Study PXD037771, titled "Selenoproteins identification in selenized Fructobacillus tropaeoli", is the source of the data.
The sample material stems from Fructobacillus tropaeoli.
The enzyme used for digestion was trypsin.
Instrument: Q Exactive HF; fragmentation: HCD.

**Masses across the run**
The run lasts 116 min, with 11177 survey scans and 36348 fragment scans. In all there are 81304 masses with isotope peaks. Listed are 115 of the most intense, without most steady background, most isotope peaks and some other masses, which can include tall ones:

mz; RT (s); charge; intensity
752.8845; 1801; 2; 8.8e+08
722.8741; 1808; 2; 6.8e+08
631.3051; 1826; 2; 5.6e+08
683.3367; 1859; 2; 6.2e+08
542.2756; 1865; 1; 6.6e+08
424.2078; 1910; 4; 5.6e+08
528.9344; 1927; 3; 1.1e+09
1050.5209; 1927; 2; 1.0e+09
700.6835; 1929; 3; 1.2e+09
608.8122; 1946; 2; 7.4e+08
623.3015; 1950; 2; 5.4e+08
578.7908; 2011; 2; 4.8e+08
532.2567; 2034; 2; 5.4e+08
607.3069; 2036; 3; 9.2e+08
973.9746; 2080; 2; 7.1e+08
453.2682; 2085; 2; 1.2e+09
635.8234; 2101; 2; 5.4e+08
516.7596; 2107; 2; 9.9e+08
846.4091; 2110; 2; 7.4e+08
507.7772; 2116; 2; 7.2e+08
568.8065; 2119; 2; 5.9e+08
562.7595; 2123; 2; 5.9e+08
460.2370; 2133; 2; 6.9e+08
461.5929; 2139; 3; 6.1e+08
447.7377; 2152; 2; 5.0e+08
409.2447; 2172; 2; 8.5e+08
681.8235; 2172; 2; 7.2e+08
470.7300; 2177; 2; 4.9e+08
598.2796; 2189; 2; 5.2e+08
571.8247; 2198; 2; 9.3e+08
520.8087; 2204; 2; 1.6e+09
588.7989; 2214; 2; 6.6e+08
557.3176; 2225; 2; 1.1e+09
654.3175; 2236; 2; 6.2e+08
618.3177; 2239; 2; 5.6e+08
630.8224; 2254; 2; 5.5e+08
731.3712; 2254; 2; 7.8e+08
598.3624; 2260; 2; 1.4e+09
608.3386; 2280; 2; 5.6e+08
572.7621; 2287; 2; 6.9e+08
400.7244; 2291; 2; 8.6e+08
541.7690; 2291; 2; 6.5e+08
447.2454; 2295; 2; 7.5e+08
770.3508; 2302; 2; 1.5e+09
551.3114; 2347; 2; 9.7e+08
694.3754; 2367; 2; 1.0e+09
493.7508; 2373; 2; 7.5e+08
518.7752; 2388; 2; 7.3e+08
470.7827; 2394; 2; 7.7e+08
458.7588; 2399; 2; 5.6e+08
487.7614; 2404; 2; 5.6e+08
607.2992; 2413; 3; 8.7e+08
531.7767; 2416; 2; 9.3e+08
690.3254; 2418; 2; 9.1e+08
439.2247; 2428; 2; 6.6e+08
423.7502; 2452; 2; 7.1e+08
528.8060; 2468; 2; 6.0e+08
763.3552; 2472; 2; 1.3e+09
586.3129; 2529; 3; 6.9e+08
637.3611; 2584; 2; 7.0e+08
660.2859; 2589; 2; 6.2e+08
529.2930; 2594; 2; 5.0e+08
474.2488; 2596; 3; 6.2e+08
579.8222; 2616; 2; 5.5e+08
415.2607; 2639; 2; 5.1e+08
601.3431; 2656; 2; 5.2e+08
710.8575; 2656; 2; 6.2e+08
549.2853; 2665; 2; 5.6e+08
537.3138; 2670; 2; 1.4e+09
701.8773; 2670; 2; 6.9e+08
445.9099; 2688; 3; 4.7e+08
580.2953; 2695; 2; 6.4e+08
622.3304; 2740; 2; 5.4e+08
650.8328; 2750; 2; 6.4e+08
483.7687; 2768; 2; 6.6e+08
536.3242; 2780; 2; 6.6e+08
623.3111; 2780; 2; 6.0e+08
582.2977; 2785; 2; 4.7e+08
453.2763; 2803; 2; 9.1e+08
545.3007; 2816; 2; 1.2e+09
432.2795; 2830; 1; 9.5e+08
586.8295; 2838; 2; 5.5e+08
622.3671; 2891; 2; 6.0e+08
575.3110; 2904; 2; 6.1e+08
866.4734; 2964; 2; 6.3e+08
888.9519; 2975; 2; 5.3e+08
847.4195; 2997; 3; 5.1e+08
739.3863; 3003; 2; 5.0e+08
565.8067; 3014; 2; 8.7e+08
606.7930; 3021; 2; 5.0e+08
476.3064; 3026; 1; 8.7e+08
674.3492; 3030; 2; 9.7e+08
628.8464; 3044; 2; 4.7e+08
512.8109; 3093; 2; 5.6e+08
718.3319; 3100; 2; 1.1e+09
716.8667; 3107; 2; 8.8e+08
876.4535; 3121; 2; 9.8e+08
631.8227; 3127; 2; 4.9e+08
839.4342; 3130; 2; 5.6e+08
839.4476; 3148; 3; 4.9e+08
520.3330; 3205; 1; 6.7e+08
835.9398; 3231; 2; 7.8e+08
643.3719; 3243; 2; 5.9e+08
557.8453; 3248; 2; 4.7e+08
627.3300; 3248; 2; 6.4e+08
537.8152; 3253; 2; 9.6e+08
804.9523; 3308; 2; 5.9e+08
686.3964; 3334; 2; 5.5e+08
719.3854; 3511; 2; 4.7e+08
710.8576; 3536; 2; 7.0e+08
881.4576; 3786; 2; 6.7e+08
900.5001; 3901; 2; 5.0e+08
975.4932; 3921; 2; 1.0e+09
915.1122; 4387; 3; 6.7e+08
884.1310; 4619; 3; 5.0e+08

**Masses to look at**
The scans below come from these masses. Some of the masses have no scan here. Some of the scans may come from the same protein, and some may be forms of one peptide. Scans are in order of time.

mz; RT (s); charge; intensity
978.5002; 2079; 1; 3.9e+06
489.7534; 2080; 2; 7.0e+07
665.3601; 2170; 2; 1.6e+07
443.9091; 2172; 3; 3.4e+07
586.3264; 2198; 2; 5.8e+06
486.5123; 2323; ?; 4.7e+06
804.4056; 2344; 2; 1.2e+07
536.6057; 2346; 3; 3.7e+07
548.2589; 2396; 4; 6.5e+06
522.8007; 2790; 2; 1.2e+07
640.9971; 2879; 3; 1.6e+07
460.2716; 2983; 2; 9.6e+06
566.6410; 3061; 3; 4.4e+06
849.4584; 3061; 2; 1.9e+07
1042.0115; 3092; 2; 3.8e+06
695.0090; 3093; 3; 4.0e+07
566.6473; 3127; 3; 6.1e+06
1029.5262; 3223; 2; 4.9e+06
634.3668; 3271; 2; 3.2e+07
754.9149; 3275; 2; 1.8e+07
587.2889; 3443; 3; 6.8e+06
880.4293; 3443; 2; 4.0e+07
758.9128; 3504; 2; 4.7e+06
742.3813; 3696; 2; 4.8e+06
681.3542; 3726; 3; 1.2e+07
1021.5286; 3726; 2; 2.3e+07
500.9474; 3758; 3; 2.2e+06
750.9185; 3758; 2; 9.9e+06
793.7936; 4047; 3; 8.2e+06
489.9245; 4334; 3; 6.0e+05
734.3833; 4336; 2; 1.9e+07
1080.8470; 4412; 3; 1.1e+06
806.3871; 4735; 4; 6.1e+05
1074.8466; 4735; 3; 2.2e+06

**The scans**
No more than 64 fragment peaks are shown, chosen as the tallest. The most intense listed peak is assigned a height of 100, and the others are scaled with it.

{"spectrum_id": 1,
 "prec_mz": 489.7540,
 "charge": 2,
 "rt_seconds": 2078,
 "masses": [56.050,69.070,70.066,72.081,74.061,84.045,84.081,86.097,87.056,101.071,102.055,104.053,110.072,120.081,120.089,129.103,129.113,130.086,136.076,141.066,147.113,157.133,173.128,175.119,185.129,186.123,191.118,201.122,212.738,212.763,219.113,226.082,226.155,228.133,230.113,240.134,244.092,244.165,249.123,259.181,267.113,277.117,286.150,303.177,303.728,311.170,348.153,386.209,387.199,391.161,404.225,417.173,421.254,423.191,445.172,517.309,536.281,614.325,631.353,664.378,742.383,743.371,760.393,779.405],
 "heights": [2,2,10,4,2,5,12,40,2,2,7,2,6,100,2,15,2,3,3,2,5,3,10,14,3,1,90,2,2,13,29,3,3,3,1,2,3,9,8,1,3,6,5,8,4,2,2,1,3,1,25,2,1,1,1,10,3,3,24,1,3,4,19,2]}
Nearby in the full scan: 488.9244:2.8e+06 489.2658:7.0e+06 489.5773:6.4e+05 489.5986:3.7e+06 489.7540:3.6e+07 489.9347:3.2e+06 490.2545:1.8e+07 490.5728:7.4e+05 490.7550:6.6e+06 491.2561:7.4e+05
Proposed peptides:
* AFENLTQR - 99%
Peak annotations: 74.061: T immonium | 84.045: E-H2O immonium | 86.097: L/I immonium | 87.056: N immonium | 101.071: Q immonium | 102.055: E immonium | 120.081: F immonium | 129.113: R immonium | 175.119: y1 | 191.118: a2 | 219.113: b2 | 226.082: internal EN-H2O | 228.133: internal NL | 230.113: internal TQ | 244.092: internal EN | 249.123: internal FE-CO | 277.117: internal FE | 286.150: y2-NH3 | 303.177: y2 | 348.153: b3 | 387.199: y3-NH3 | 391.161: internal FEN | 404.225: y3 | 445.172: b4-NH3 | 517.309: y4 | 614.325: y5-NH3 | 631.353: y5 | 742.383: y6-H2O | 743.371: y6-NH3 | 760.393: y6

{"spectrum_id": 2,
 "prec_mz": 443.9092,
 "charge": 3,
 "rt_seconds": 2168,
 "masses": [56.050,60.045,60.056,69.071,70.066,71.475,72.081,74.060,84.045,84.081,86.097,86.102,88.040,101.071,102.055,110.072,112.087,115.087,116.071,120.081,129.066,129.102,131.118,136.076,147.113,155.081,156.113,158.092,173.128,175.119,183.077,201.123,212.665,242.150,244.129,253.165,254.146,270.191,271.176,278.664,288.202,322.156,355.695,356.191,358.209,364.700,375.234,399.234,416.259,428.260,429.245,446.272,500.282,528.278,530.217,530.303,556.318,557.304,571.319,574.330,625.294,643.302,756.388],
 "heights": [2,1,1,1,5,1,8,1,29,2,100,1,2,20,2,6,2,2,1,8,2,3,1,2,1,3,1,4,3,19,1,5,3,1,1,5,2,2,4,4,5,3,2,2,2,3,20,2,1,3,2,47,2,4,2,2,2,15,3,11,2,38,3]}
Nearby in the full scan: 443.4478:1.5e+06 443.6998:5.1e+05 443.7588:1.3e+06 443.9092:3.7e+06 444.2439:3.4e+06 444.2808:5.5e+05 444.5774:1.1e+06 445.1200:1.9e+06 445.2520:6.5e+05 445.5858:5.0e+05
Proposed peptides:
* IREEDLQASLR - 99%
Peak annotations: 60.045: S immonium | 84.045: E-H2O immonium | 86.097: L/I immonium | 88.040: D immonium | 101.071: Q immonium | 102.055: E immonium | 112.087: R-NH3 immonium | 158.092: y1-NH3 | 173.128: internal SL-CO | 175.119: y1 | 201.123: internal SL | 242.150: internal LQ | 253.165: b2-NH3 | 270.191: b2 | 271.176: y2-NH3 | 278.664: y5-H2O²⁺ | 288.202: y2 | 322.156: b5²⁺ | 358.209: y3-NH3 | 375.234: y3 | 399.234: b3 | 428.260: y4-H2O | 429.245: y4-NH3 | 446.272: y4 | 500.282: a4 | 528.278: b4 | 530.217: internal REED | 556.318: y5-H2O | 557.304: y5-NH3 | 574.330: y5 | 625.294: b5-H2O | 643.302: b5 | 756.388: b6

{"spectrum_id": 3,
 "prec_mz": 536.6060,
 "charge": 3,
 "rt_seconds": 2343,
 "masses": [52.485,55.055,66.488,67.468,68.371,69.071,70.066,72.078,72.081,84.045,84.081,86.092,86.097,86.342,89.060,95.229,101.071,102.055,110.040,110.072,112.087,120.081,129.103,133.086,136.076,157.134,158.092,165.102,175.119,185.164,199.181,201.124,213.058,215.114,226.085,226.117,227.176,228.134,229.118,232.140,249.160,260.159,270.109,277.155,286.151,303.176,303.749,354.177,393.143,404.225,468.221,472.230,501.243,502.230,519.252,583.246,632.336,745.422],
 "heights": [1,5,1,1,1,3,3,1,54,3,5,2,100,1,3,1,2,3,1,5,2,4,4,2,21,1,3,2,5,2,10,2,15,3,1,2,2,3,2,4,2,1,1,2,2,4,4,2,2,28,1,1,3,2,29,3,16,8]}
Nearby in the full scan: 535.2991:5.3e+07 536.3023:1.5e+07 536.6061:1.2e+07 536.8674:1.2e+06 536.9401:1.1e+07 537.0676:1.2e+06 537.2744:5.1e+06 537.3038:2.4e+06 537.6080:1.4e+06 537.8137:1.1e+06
Proposed peptides:
* ENKNDYVLIDTAGR - 99%
Peak annotations: 72.081: V immonium | 84.045: E-H2O immonium | 84.081: K-NH3 immonium | 86.097: L/I immonium | 102.055: a1 | 112.087: R-NH3 immonium | 136.076: Y immonium | 158.092: y1-NH3 | 175.119: y1 | 199.181: internal LI-CO | 201.124: internal ID-CO | 215.114: y2-NH3 | 226.085: b2-H2O | 227.176: internal LI | 229.118: internal ID | 232.140: y2 | 286.151: y3-NH3 | 303.176: y3 | 354.177: b3-H2O | 393.143: internal NDY | 404.225: y4 | 468.221: b4-H2O | 501.243: y5-H2O | 502.230: y5-NH3 | 519.252: y5 | 583.246: b5-H2O | 632.336: y6 | 745.422: y7

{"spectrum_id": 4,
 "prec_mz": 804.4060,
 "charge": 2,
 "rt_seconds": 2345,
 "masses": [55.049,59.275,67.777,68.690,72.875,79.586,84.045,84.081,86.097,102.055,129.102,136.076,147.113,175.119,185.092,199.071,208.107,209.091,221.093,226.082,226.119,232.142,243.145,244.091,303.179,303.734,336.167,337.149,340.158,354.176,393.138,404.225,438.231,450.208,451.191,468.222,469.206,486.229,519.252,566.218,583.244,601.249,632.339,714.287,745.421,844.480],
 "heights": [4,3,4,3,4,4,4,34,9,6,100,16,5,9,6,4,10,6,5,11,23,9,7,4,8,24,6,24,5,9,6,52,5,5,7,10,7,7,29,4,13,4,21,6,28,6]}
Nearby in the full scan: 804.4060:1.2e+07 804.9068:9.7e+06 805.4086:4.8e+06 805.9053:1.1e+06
The same neutral mass as scan 3, in a different charge state and at about the same time. The peaks in common include that scan's y1, y2, y3, y4, y5, y6 and y7.
Proposed peptides:
* ENKNDYVLIDTAGR - 99%
Peak annotations: 84.045: E-H2O immonium | 84.081: K-NH3 immonium | 86.097: L/I immonium | 102.055: a1 | 136.076: Y immonium | 175.119: y1 | 226.082: b2-H2O | 232.142: y2 | 243.145: internal NK | 244.091: b2 | 303.179: y3 | 354.176: b3-H2O | 393.138: internal NDY | 404.225: y4 | 468.222: b4-H2O | 469.206: b4-NH3 | 486.229: b4 | 519.252: y5 | 583.244: b5-H2O | 601.249: b5 | 632.339: y6 | 745.421: y7 | 844.480: y8

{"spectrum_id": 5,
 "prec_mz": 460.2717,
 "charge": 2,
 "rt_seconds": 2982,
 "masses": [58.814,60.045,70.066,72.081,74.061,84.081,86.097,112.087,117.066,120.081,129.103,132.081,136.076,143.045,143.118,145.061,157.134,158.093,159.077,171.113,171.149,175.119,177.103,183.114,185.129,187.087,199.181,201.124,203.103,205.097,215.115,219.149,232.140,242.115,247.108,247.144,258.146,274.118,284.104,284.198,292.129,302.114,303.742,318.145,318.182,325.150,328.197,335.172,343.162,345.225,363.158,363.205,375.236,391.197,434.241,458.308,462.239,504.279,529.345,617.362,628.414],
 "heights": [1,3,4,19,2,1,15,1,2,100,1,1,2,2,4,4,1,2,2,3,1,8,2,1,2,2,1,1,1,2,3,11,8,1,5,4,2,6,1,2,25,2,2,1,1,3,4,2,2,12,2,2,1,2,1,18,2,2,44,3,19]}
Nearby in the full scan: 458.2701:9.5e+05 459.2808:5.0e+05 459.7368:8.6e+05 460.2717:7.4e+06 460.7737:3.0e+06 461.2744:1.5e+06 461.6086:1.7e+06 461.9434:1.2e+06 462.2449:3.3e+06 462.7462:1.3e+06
Proposed peptides:
* SGFVAIIGR - 90%
Peak annotations: 60.045: a1 | 72.081: V immonium | 86.097: L/I immonium | 112.087: R-NH3 immonium | 117.066: a2 | 120.081: F immonium | 143.118: internal VA-CO | 145.061: b2 | 157.134: internal AI-CO | 158.093: y1-NH3 | 171.113: internal VA | 175.119: y1 | 177.103: internal GF-CO | 185.129: internal AI | 205.097: internal GF | 215.115: y2-NH3 | 219.149: internal FV-CO | 232.140: y2 | 247.144: internal FV | 274.118: b3-H2O | 284.198: internal VAI | 292.129: b3 | 318.182: internal FVA | 328.197: y3-NH3 | 345.225: y3 | 363.205: a4 | 391.197: b4 | 434.241: a5 | 458.308: y4 | 462.239: b5 | 529.345: y5 | 628.414: y6

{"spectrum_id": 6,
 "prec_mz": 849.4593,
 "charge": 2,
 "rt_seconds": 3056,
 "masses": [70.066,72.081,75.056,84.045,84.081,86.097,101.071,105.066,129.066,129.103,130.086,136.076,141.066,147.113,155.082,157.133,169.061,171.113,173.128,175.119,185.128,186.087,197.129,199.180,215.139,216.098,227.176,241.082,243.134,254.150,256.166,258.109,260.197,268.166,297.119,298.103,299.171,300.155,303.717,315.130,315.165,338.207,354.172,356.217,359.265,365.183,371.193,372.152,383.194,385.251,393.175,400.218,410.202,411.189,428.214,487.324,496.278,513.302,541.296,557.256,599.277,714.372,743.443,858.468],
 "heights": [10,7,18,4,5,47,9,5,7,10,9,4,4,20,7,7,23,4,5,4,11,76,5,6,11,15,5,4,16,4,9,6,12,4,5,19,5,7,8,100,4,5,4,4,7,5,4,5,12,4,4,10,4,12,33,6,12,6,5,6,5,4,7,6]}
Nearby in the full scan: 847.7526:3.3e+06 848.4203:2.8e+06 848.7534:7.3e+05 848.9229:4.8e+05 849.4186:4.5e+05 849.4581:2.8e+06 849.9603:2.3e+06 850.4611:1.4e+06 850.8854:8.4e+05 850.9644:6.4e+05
Proposed peptides:
* GQEILEGLN[Deamidated]GAQQVIK - 90%
Peak annotations: 72.081: V immonium | 84.045: E-H2O immonium | 84.081: K-NH3 immonium | 86.097: L/I immonium | 101.071: Q immonium | 129.066: internal GA | 129.103: y1-H2O | 130.086: y1-NH3 | 147.113: y1 | 169.061: b2-NH3 | 171.113: internal GL | 186.087: b2 | 199.180: internal IL-CO | 215.139: internal EI-CO | 227.176: internal IL | 243.134: internal EI | 258.109: internal QE | 260.197: y2 | 297.119: b3-H2O | 298.103: b3-NH3 | 300.155: internal LEG | 315.130: b3 | 338.207: internal EIL-H2O | 356.217: internal EIL | 359.265: y3 | 371.193: internal QEI | 372.152: internal N[Deamidated]GAQ | 400.218: a4 | 410.202: b4-H2O | 411.189: b4-NH3 | 428.214: b4 | 487.324: y4 | 513.302: a5 | 541.296: b5 | 743.443: y7 | 858.468: y8

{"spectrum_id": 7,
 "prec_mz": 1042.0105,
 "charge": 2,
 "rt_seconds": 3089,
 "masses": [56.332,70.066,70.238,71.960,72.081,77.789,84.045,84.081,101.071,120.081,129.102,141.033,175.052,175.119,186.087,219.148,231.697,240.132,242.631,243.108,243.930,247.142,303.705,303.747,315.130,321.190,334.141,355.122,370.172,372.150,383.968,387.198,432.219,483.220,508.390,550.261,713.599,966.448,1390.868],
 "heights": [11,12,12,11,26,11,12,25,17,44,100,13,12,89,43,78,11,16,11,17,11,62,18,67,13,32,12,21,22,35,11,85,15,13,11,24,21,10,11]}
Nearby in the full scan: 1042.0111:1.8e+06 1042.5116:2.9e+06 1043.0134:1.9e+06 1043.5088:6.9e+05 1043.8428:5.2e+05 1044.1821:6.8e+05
Proposed peptides:
* FVGQGEKPTDLDVFYPDR - 90%
Peak annotations: 70.066: P immonium | 72.081: V immonium | 84.045: E-H2O immonium | 84.081: K-NH3 immonium | 101.071: Q immonium | 120.081: F immonium | 175.119: y1 | 186.087: internal GQ | 219.148: a2 | 243.108: internal GQG | 247.142: b2 | 315.130: internal QGE | 370.172: y3-NH3 | 372.150: internal GQGE | 387.198: y3 | 432.219: b4 | 550.261: y4

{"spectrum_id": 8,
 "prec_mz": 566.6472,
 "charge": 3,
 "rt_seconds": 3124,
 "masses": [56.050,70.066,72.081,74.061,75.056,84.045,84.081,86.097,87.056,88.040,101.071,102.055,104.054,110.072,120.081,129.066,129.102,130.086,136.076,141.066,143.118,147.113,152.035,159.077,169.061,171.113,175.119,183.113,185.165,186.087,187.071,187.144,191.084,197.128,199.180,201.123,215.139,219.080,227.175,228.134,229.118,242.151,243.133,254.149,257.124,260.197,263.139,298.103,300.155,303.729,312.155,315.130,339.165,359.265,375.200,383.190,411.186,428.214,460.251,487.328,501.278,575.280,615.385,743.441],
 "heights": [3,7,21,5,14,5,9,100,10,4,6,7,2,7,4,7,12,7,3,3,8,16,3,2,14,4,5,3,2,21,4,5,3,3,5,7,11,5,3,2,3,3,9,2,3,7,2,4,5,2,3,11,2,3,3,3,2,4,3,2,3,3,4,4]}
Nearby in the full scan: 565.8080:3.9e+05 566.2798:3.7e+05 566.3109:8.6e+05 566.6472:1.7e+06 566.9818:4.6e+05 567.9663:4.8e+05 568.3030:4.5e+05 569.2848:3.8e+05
Proposed peptides:
* GQEILEGLNGAQQVIK as its M+1 isotope - 98%
Peak annotations: 72.081: V immonium | 74.061: y1²⁺ | 84.045: E-H2O immonium | 84.081: K-NH3 immonium | 86.097: L/I immonium | 87.056: N immonium | 101.071: Q immonium | 102.055: E immonium | 129.066: internal GA | 129.102: y1-H2O | 130.086: y1-NH3 | 143.118: internal GL-CO | 147.113: y1 | 159.077: internal EG-CO | 169.061: b2-NH3 | 171.113: internal GL | 186.087: b2 | 187.071: internal EG | 199.180: internal IL-CO | 215.139: internal EI-CO | 227.175: internal IL | 228.134: internal LN | 243.133: internal EI | 257.124: internal QQ | 260.197: y2 | 298.103: b3-NH3 | 300.155: internal LEG | 315.130: b3 | 359.265: y3 | 411.186: b4-NH3 | 428.214: b4 | 487.328: y4 | 615.385: y5 | 743.441: y7

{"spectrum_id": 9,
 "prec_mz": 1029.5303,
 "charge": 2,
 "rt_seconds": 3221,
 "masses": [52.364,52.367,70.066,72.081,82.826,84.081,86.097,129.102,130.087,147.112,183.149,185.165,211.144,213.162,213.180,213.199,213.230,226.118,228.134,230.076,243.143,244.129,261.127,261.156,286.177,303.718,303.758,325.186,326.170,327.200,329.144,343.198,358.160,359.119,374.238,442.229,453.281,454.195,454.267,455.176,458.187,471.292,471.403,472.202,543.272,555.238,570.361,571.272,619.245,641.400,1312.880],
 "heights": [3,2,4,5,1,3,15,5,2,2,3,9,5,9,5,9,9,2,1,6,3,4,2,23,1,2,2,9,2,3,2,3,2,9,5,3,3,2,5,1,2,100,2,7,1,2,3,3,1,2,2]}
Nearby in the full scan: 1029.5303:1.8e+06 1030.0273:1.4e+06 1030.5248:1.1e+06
Proposed peptides:
* IVNDELTALM[Oxidation]GDEAVPLNK - 99%
Peak annotations: 70.066: P immonium | 72.081: V immonium | 84.081: K-NH3 immonium | 86.097: L/I immonium | 129.102: y1-H2O | 130.087: y1-NH3 | 147.112: y1 | 183.149: internal PL-CO | 185.165: a2 | 211.144: internal PL | 213.162: b2 | 228.134: internal LN | 230.076: internal ND | 243.143: y2-H2O | 244.129: y2-NH3 | 261.127: internal LM[Oxidation] | 261.156: y2 | 286.177: internal LTA | 325.186: internal PLN | 327.200: b3 | 329.144: internal VND | 358.160: internal DEL | 359.119: internal NDE | 374.238: y3 | 442.229: b4 | 453.281: y4-H2O | 454.267: y4-NH3 | 458.187: internal VNDE | 471.292: y4 | 472.202: internal NDEL | 570.361: y5 | 571.272: b5 | 641.400: y6

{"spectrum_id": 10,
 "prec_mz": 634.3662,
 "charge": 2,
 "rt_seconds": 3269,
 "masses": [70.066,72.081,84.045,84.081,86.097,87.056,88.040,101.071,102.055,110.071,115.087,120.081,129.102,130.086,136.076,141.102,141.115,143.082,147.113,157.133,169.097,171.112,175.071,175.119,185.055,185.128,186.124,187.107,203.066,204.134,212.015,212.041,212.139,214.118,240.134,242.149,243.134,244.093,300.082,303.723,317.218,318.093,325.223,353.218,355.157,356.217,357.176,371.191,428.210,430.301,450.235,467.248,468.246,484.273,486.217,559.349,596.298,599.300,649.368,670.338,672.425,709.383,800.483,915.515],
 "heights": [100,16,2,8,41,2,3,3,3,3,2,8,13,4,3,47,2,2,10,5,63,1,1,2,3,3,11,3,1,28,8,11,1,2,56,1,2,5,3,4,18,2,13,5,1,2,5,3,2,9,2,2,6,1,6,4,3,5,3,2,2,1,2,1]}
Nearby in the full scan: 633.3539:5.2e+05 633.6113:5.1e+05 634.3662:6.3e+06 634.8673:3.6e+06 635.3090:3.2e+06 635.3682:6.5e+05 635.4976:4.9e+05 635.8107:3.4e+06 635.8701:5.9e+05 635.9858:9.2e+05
Proposed peptides:
* PAAIDQLEILGK - 99%
Peak annotations: 70.066: P immonium | 84.045: E-H2O immonium | 84.081: K-NH3 immonium | 86.097: L/I immonium | 88.040: D immonium | 101.071: Q immonium | 102.055: E immonium | 115.087: internal AA-CO | 129.102: y1-H2O | 130.086: y1-NH3 | 141.102: a2 | 143.082: internal AA | 147.113: y1 | 157.133: internal AI-CO | 169.097: b2 | 171.112: internal LG | 185.128: internal AI | 186.124: y2-H2O | 187.107: y2-NH3 | 204.134: y2 | 212.139: a3 | 240.134: b3 | 242.149: internal QL | 243.134: internal LE | 244.093: internal DQ | 317.218: y3 | 325.223: a4 | 353.218: b4 | 356.217: internal LEI | 357.176: internal IDQ | 371.191: internal QLE | 428.210: internal AIDQ | 430.301: y4 | 450.235: b5-H2O | 468.246: b5 | 484.273: internal QLEI | 486.217: internal DQLE | 559.349: y5 | 596.298: b6 | 672.425: y6 | 709.383: b7 | 800.483: y7 | 915.515: y8

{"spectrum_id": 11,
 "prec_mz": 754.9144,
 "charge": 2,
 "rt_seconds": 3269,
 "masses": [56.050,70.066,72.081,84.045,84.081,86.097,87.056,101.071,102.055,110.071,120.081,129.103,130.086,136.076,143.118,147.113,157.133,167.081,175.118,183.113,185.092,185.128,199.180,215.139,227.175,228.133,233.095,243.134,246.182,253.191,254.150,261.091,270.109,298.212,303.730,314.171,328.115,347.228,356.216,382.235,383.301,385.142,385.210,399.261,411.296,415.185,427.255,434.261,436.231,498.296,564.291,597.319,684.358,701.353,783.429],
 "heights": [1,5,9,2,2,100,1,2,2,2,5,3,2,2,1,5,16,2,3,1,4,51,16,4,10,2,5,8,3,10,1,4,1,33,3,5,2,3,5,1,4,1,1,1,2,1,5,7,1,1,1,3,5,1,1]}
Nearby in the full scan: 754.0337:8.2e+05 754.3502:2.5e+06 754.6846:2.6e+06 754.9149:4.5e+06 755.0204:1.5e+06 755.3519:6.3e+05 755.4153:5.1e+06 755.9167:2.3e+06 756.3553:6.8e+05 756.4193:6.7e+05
Proposed peptides:
* LALLEADVSYSTVK - 99%
Peak annotations: 72.081: V immonium | 84.045: E-H2O immonium | 84.081: K-NH3 immonium | 86.097: L/I immonium | 102.055: E immonium | 129.103: y1-H2O | 130.086: y1-NH3 | 136.076: Y immonium | 147.113: y1 | 157.133: a2 | 185.128: b2 | 199.180: internal LL-CO | 215.139: internal LE-CO | 227.175: internal LL | 243.134: internal LE | 246.182: y2 | 298.212: b3 | 314.171: internal LEA | 347.228: y3 | 356.216: internal LLE | 383.301: a4 | 411.296: b4 | 415.185: internal EADV | 427.255: internal ALLE | 434.261: y4 | 597.319: y5 | 684.358: y6 | 783.429: y7

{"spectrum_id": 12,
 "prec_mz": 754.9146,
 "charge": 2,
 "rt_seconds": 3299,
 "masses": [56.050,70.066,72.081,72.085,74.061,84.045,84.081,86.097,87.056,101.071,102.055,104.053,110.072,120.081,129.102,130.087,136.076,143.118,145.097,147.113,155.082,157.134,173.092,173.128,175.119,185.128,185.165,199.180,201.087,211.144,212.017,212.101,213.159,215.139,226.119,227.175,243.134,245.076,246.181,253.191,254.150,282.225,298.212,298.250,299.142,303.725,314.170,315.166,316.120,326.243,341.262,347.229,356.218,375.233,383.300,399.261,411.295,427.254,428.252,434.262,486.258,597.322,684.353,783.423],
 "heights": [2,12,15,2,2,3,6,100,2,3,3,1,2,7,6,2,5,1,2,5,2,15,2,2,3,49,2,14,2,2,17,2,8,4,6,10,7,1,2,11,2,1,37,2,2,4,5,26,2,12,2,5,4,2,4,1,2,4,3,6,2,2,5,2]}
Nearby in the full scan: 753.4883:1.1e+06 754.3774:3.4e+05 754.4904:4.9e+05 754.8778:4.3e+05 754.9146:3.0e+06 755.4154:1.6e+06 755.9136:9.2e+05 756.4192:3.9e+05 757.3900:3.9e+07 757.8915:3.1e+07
The same precursor as scan 11 and at about the same time. Shared peaks include that scan's b4, y1, y2, y3, y4, y5, y6 and y7.
Proposed peptides:
* LALLEADVSYSTVK - 99%
Peak annotations: 72.081: V immonium | 74.061: T immonium | 84.045: E-H2O immonium | 84.081: K-NH3 immonium | 86.097: L/I immonium | 102.055: E immonium | 129.102: y1-H2O | 130.087: y1-NH3 | 136.076: Y immonium | 147.113: y1 | 157.134: a2 | 173.092: internal EA-CO | 185.128: b2 | 199.180: internal LL-CO | 201.087: internal EA | 215.139: internal LE-CO | 227.175: internal LL | 243.134: internal LE | 246.181: y2 | 298.212: b3 | 314.170: internal LEA | 347.229: y3 | 356.218: internal LLE | 383.300: a4 | 411.295: b4 | 427.254: internal ALLE | 434.262: y4 | 597.322: y5 | 684.353: y6 | 783.423: y7

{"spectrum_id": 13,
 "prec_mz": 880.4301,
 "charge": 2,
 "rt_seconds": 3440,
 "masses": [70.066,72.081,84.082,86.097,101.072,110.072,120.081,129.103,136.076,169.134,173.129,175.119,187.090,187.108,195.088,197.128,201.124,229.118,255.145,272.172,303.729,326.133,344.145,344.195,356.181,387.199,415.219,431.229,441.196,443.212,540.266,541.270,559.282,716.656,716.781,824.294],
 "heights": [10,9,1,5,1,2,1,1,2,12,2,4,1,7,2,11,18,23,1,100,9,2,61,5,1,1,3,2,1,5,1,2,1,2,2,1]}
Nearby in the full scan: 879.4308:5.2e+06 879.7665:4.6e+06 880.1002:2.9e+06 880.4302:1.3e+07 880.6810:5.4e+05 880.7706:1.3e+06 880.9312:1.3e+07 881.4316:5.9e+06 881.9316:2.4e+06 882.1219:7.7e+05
Proposed peptides:
* DLDVPVFSQGTDVDPR - 90%
Peak annotations: 70.066: P immonium | 72.081: V immonium | 86.097: L/I immonium | 101.072: Q immonium | 120.081: F immonium | 169.134: internal VP-CO | 175.119: y1 | 197.128: internal VP | 201.124: a2 | 229.118: b2 | 255.145: y2-NH3 | 272.172: y2 | 326.133: b3-H2O | 344.145: b3 | 344.195: internal PVF | 387.199: y3 | 415.219: a4 | 431.229: internal PVFS | 443.212: b4 | 540.266: b5

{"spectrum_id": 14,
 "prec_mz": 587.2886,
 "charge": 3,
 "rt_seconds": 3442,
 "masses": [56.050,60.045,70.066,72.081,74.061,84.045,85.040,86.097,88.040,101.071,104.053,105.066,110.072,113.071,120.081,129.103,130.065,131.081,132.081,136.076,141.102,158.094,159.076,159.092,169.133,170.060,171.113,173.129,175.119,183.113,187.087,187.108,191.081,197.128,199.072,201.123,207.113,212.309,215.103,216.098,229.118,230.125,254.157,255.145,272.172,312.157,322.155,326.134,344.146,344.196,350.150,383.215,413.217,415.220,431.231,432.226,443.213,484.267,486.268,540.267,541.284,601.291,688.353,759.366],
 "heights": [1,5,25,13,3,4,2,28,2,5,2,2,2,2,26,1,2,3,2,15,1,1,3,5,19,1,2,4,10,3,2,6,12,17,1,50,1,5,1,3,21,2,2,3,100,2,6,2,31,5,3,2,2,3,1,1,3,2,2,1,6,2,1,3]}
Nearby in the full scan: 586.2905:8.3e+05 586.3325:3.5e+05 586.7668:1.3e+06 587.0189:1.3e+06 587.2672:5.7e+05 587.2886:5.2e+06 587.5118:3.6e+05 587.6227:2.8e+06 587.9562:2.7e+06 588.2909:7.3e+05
The same neutral mass as scan 13, at another charge and at about the same time. The peaks in common include scan 13's b2, b3, b4, b5, y1 and y2.
Proposed peptides:
* DLDVPVFSQGTDVDPR - 99%
Peak annotations: 60.045: S immonium | 70.066: P immonium | 72.081: V immonium | 74.061: T immonium | 84.045: Q-NH3 immonium | 86.097: L/I immonium | 88.040: a1 | 101.071: Q immonium | 120.081: F immonium | 131.081: internal GT-CO | 158.094: y1-NH3 | 159.076: internal GT | 169.133: internal VP-CO | 175.119: y1 | 187.108: internal DV-CO | 197.128: internal VP | 201.123: a2 | 215.103: internal DV | 216.098: internal SQ | 229.118: b2 | 255.145: y2-NH3 | 272.172: y2 | 312.157: internal DVP | 326.134: b3-H2O | 344.146: b3 | 344.196: internal PVF | 415.220: a4 | 431.231: internal PVFS | 443.213: b4 | 486.268: y4 | 540.267: b5 | 601.291: y5 | 759.366: y7

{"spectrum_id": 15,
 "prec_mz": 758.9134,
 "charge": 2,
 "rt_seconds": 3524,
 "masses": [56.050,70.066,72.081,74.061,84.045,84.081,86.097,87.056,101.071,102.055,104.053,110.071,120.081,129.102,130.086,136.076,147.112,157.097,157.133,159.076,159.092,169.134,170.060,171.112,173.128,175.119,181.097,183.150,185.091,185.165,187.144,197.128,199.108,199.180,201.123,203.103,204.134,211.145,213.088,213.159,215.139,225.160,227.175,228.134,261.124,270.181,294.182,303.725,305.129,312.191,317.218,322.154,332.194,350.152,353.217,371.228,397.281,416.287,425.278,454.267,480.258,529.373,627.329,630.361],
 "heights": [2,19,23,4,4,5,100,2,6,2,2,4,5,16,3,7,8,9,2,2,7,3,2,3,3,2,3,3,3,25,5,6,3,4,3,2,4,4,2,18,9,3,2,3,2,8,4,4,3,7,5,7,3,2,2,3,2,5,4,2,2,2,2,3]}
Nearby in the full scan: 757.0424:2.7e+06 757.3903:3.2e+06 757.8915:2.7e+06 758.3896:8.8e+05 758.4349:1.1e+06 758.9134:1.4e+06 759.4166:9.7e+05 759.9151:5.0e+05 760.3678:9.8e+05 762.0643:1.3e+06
Proposed peptides:
* IPTIIM[Oxidation]MAGLQGAGK - 65%
* IPTIIMM[Oxidation]AGLQGAGK - 35%
The site of the modification is ambiguous.
Peak annotations (best match): 70.066: P immonium | 74.061: T immonium | 84.045: Q-NH3 immonium | 84.081: K-NH3 immonium | 86.097: L/I immonium | 101.071: Q immonium | 104.053: M immonium | 129.102: y1-H2O | 130.086: y1-NH3 | 147.112: y1 | 183.150: a2 | 204.134: y2 | 211.145: b2 | 294.182: b3-H2O | 312.191: b3 | 332.194: y4 | 397.281: a4 | 425.278: b4 | 630.361: y7

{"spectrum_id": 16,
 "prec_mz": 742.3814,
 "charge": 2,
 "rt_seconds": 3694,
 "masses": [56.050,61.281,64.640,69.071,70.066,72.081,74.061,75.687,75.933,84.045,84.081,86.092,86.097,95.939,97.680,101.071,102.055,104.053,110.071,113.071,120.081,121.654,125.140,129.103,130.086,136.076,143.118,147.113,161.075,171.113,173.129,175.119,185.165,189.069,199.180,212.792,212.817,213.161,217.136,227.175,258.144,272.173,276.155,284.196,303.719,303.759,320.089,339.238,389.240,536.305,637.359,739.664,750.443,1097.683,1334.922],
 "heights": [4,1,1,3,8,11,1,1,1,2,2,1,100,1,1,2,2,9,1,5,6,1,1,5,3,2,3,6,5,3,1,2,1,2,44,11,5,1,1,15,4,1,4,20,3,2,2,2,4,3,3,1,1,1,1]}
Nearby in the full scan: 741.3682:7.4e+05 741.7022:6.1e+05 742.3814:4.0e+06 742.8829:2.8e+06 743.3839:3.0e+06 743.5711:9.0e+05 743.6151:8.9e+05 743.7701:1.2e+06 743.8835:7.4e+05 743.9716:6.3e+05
Proposed peptides:
* ILGMGDM[Oxidation]LTFIEK - 70%
* ILGM[Oxidation]GDMLTFIEK - 30%
The site of the modification is ambiguous.
Peak annotations (best match): 74.061: T immonium | 84.045: E-H2O immonium | 84.081: K-NH3 immonium | 86.097: L/I immonium | 102.055: E immonium | 104.053: M immonium | 120.081: F immonium | 129.103: y1-H2O | 130.086: y1-NH3 | 143.118: internal LG-CO | 147.113: y1 | 161.075: internal GM-CO | 171.113: internal LG | 189.069: internal GM | 199.180: a2 | 227.175: b2 | 258.144: y2-H2O | 276.155: y2 | 284.196: b3 | 320.089: internal GDM[Oxidation] | 389.240: y3 | 536.305: y4 | 637.359: y5 | 750.443: y6

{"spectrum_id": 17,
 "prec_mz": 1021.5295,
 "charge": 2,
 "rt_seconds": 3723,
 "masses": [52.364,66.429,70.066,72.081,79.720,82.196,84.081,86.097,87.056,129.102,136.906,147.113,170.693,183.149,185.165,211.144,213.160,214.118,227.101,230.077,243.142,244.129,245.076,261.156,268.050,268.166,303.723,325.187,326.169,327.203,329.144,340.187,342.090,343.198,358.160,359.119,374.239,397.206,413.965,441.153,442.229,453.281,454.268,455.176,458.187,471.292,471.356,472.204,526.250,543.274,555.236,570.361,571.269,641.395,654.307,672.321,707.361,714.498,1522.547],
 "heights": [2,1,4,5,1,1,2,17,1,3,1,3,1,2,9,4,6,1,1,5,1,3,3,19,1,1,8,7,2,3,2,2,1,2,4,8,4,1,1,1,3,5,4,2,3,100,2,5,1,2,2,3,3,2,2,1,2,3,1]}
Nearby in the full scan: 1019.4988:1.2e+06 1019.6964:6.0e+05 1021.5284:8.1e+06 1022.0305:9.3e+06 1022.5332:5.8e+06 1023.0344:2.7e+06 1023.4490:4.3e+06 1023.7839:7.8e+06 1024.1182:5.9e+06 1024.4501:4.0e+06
Against scan 9, this peptide measures about 16.00 Da lighter. Shared peaks include that scan's b4, b5, y1, y2, y3, y4, y5 and y6.
Proposed peptides:
* IVNDELTALMGDEAVPLNK - 95%
Peak annotations: 70.066: P immonium | 72.081: V immonium | 84.081: K-NH3 immonium | 86.097: L/I immonium | 87.056: N immonium | 129.102: y1-H2O | 147.113: y1 | 183.149: internal PL-CO | 185.165: a2 | 211.144: internal PL | 213.160: b2 | 214.118: internal VN | 230.077: internal ND | 244.129: y2-NH3 | 245.076: internal DE | 261.156: y2 | 268.166: internal AVP | 325.187: internal PLN | 327.203: b3 | 329.144: internal VND | 358.160: internal DEL | 359.119: internal NDE | 374.239: y3 | 397.206: internal EAVP | 442.229: b4 | 453.281: y4-H2O | 454.268: y4-NH3 | 458.187: internal VNDE | 471.292: y4 | 472.204: internal NDEL | 543.274: a5 | 570.361: y5 | 571.269: b5 | 641.395: y6

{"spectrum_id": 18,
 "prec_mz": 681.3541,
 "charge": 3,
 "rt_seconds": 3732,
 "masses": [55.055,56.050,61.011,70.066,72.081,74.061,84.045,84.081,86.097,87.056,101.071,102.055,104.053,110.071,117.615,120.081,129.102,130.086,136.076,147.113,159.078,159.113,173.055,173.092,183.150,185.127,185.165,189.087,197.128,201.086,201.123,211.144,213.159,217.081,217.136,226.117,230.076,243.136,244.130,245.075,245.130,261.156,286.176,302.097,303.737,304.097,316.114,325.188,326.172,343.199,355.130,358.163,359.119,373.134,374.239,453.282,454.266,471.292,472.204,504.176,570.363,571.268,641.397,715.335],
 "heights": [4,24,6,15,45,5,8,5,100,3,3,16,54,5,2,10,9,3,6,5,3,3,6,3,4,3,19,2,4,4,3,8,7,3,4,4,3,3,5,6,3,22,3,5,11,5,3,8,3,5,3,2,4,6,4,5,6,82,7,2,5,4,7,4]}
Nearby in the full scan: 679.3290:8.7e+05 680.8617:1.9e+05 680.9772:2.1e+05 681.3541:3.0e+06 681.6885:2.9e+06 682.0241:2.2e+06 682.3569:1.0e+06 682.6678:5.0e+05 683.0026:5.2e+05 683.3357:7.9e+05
The same neutral mass as scan 17, at another charge and at about the same time. Shared peaks include that scan's b2, b5, y1, y2, y3, y4, y5 and y6.
Proposed peptides:
* IVNDELTALMGDEAVPLNK - 90%
Peak annotations: 70.066: P immonium | 72.081: V immonium | 74.061: y1²⁺ | 84.045: E-H2O immonium | 84.081: K-NH3 immonium | 86.097: L/I immonium | 87.056: N immonium | 102.055: E immonium | 104.053: M immonium | 129.102: y1-H2O | 130.086: y1-NH3 | 147.113: y1 | 173.055: internal GD | 173.092: internal TA | 183.150: internal PL-CO | 185.127: internal AL | 185.165: a2 | 197.128: internal VP | 201.086: internal EA | 211.144: internal PL | 213.159: b2 | 217.081: internal DE-CO | 217.136: internal LM-CO | 230.076: internal ND | 244.130: y2-NH3 | 245.075: internal DE | 245.130: internal LM | 261.156: y2 | 286.176: internal LTA | 302.097: internal GDE | 304.097: internal MGD | 316.114: internal DEA | 325.188: internal PLN | 358.163: internal DEL | 359.119: internal NDE | 373.134: internal GDEA | 374.239: y3 | 453.282: y4-H2O | 454.266: y4-NH3 | 471.292: y4 | 472.204: internal NDEL | 570.363: y5 | 571.268: b5 | 641.397: y6

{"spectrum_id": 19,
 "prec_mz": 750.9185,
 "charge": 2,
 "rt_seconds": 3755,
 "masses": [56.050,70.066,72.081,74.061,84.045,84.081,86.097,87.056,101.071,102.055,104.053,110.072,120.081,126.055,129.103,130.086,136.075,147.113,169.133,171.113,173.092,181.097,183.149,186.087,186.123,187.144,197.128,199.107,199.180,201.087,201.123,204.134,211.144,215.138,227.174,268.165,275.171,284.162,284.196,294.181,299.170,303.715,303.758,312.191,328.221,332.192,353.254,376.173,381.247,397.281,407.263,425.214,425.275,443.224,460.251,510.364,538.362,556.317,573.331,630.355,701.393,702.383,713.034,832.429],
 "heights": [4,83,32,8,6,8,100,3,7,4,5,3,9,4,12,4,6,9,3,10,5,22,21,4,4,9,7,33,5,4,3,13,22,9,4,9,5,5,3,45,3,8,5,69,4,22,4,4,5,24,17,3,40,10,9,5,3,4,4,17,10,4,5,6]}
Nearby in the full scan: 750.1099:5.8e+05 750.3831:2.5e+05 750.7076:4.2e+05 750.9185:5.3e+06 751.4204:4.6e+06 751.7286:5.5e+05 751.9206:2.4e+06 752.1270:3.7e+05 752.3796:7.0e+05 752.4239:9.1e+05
Proposed peptides:
* IPTIIMMAGLQGAGK - 99%
Peak annotations: 70.066: P immonium | 74.061: T immonium | 84.045: Q-NH3 immonium | 84.081: K-NH3 immonium | 86.097: L/I immonium | 101.071: Q immonium | 104.053: M immonium | 129.103: y1-H2O | 130.086: y1-NH3 | 147.113: y1 | 171.113: internal GL | 181.097: internal PT-H2O | 183.149: a2 | 186.087: internal QG | 186.123: y2-H2O | 187.144: internal TI-CO | 197.128: internal TI-H2O | 199.107: internal PT | 199.180: internal II-CO | 204.134: y2 | 211.144: b2 | 215.138: internal TI | 227.174: internal II | 275.171: y3 | 284.196: a3 | 294.181: b3-H2O | 299.170: internal GLQ | 312.191: b3 | 328.221: internal TII | 332.192: y4 | 376.173: internal IMM | 397.281: a4 | 407.263: b4-H2O | 425.275: b4 | 443.224: y5-NH3 | 460.251: y5 | 510.364: a5 | 538.362: b5 | 556.317: internal PTIIM | 573.331: y6 | 630.355: y7 | 701.393: y8 | 832.429: y9

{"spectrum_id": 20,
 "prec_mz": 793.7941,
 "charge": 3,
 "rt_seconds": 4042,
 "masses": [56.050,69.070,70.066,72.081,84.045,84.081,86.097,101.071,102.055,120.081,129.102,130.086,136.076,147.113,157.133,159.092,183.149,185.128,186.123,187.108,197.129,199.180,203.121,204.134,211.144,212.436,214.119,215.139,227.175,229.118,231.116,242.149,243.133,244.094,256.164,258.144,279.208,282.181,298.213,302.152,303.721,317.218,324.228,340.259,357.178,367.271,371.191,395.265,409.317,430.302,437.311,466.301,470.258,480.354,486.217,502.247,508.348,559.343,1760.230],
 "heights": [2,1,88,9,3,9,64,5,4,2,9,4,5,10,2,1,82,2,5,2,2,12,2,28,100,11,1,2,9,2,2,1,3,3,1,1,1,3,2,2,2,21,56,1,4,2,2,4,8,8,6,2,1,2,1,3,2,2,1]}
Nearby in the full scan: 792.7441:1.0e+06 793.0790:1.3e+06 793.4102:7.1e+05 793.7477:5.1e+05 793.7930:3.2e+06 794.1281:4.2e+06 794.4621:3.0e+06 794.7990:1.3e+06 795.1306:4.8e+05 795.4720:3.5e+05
Relative to scan 10, the neutral mass is about 1111.64 Da heavier. Shared peaks include that scan's y1, y2, y3, y4 and y5.
Proposed peptides:
* PLLIAADVYRPAAIDQLEILGK - 90%
Peak annotations: 70.066: P immonium | 72.081: V immonium | 84.045: E-H2O immonium | 84.081: K-NH3 immonium | 86.097: L/I immonium | 101.071: Q immonium | 102.055: E immonium | 129.102: y1-H2O | 130.086: y1-NH3 | 136.076: Y immonium | 147.113: y1 | 157.133: internal IA-CO | 183.149: a2 | 185.128: internal IA | 186.123: y2-H2O | 187.108: y2-NH3 | 199.180: internal LL-CO | 204.134: y2 | 211.144: b2 | 215.139: internal LE-CO | 227.175: internal LL | 229.118: internal ID | 242.149: internal QL | 243.133: internal LE | 244.094: internal DQ | 256.164: internal IAA | 298.213: internal LIA | 317.218: y3 | 324.228: b3 | 340.259: internal LLI | 357.178: internal IDQ | 371.191: internal QLE | 409.317: a4 | 430.302: y4 | 437.311: b4 | 470.258: internal IDQL | 480.354: a5 | 486.217: internal DQLE | 508.348: b5 | 559.343: y5

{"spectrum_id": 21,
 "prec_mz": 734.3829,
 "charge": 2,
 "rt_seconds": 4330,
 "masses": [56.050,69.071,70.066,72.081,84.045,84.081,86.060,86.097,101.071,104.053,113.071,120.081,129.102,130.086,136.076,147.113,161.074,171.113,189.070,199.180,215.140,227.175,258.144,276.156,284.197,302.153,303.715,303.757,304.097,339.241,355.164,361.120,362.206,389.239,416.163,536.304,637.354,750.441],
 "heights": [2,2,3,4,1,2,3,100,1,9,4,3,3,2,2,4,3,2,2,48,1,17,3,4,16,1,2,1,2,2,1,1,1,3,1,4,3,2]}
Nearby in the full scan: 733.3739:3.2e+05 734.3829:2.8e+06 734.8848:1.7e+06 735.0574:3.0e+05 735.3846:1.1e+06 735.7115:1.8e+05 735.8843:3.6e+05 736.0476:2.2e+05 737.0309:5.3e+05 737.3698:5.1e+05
Proposed peptides:
* ILGMGDMLTFIEK - 99%
Peak annotations: 84.045: E-H2O immonium | 84.081: K-NH3 immonium | 86.097: L/I immonium | 104.053: M immonium | 120.081: F immonium | 129.102: y1-H2O | 130.086: y1-NH3 | 147.113: y1 | 161.074: internal GM-CO | 171.113: internal LG | 189.070: internal GM | 199.180: a2 | 215.140: internal LT | 227.175: b2 | 258.144: y2-H2O | 276.156: y2 | 284.197: b3 | 302.153: internal LGM | 304.097: internal MGD | 361.120: internal GMGD | 362.206: internal LTF | 389.239: y3 | 536.304: y4 | 637.354: y5 | 750.441: y6

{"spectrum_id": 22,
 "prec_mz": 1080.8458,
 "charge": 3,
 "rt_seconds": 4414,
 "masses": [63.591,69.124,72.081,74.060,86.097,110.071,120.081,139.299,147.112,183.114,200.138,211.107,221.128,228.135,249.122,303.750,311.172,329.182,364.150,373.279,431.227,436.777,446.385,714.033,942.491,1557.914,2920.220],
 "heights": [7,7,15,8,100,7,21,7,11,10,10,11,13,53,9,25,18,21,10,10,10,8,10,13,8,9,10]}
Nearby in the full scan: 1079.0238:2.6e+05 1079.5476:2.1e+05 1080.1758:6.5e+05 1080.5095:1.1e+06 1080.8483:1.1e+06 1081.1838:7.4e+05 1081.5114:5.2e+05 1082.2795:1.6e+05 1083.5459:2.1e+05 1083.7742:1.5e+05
Proposed peptides:
* LNTFDFNDFIDQLHQVQNM[Oxidation]GPMEDLLK as its M+2 isotope - 30%
* LNTFDFNDFIDQLHQVQNMGPM[Oxidation]EDLLK as its M+2 isotope - 25%
The site of the modification is ambiguous.
Peak annotations (best match): 72.081: V immonium | 74.060: y1²⁺ | 86.097: L/I immonium | 110.071: H immonium | 120.081: F immonium | 147.112: y1 | 200.138: a2 | 211.107: b2-NH3 | 221.128: internal TF-CO | 228.135: b2 | 249.122: internal TF | 311.172: b3-H2O | 329.182: b3 | 364.150: internal TFD | 373.279: y3

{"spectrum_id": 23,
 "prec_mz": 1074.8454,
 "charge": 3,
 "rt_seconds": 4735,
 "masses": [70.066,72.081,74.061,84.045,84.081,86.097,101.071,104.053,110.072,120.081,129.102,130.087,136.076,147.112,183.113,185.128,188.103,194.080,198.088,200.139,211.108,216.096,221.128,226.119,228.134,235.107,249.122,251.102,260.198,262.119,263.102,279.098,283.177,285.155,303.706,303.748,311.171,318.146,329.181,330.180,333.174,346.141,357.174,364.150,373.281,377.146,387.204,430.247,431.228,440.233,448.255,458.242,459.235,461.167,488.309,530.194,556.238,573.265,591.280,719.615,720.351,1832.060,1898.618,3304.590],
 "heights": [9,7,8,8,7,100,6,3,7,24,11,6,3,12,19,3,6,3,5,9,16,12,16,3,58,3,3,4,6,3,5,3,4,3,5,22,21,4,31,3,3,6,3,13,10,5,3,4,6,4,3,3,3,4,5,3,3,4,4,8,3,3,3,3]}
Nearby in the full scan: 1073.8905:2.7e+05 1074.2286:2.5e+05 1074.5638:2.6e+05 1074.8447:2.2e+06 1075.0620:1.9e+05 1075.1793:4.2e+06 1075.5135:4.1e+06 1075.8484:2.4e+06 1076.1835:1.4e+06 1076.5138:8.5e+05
Proposed peptides:
* LNTFDFNDFIDQLHQVQNMGPMEDLLK - 90%
Peak annotations: 70.066: P immonium | 72.081: V immonium | 74.061: y1²⁺ | 84.045: E-H2O immonium | 84.081: K-NH3 immonium | 86.097: L/I immonium | 101.071: Q immonium | 104.053: M immonium | 110.072: H immonium | 120.081: F immonium | 129.102: y1-H2O | 130.087: y1-NH3 | 147.112: y1 | 188.103: internal NT-CO | 198.088: internal NT-H2O | 200.139: a2 | 211.108: b2-NH3 | 216.096: internal NT | 221.128: internal TF-CO | 228.134: b2 | 235.107: internal FD-CO | 249.122: internal TF | 260.198: y2 | 262.119: internal FN | 263.102: internal FD | 311.171: b3-H2O | 329.181: b3 | 346.141: internal TFD-H2O | 364.150: internal TFD | 373.281: y3 | 377.146: internal DFN | 458.242: b4-H2O | 488.309: y4 | 573.265: b5-H2O | 591.280: b5

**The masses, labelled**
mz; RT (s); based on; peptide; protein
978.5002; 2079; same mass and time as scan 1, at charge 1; AFENLTQR; ffh
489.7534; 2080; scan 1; AFENLTQR; ffh
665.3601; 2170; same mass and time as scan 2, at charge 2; IREEDLQASLR; ffh
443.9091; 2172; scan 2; IREEDLQASLR; ffh
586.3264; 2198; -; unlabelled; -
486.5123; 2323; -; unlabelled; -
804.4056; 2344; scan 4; ENKNDYVLIDTAGR; ffh
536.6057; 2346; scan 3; ENKNDYVLIDTAGR; ffh
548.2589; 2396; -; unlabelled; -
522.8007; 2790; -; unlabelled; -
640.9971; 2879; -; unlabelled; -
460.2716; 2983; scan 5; SGFVAIIGR; -
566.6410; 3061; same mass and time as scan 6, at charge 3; GQEILEGLN[Deamidated]GAQQVIK; ffh
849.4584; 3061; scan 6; GQEILEGLN[Deamidated]GAQQVIK; ffh
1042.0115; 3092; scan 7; FVGQGEKPTDLDVFYPDR; ffh
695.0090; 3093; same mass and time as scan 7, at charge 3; FVGQGEKPTDLDVFYPDR; ffh
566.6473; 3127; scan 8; GQEILEGLNGAQQVIK as its M+1 isotope; ffh
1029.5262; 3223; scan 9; IVNDELTALM[Oxidation]GDEAVPLNK; ffh
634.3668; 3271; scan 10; PAAIDQLEILGK; ffh
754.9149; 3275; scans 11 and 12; LALLEADVSYSTVK; ffh
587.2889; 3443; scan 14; DLDVPVFSQGTDVDPR; ffh
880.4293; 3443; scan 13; DLDVPVFSQGTDVDPR; ffh
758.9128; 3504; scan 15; IPTIIM[Oxidation]MAGLQGAGK (site uncertain); ffh
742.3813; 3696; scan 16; ILGMGDM[Oxidation]LTFIEK (site uncertain); ffh
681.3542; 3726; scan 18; IVNDELTALMGDEAVPLNK; ffh
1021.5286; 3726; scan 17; IVNDELTALMGDEAVPLNK; ffh
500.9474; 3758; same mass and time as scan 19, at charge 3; IPTIIMMAGLQGAGK; ffh
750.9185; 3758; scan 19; IPTIIMMAGLQGAGK; ffh
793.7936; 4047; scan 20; PLLIAADVYRPAAIDQLEILGK; ffh
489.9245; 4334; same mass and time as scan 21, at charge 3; ILGMGDMLTFIEK; ffh
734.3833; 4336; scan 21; ILGMGDMLTFIEK; ffh
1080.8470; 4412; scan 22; LNTFDFNDFIDQLHQVQNM[Oxidation]GPMEDLLK as its M+2 isotope (only a guess); ffh, if the peptide is right
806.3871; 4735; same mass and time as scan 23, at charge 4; LNTFDFNDFIDQLHQVQNMGPMEDLLK; ffh
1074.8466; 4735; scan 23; LNTFDFNDFIDQLHQVQNMGPMEDLLK; ffh

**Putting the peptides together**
- Scans 1, 2, 3, 4, 6, 7, 8, 9, 10, 11, 12, 13, 14, 15, 16, 17, 18, 19, 20, 21 and 23: 13 peptides of Signal recognition particle protein (ffh, A0A3F3H1Y3). These scans cover residues 11-18, 32-42, 46-59, 71-105, 109-123, 142-179, 191-204, 282-299, 304-316 and 335-361 of its 500 residues. Scan 22 may belong here too.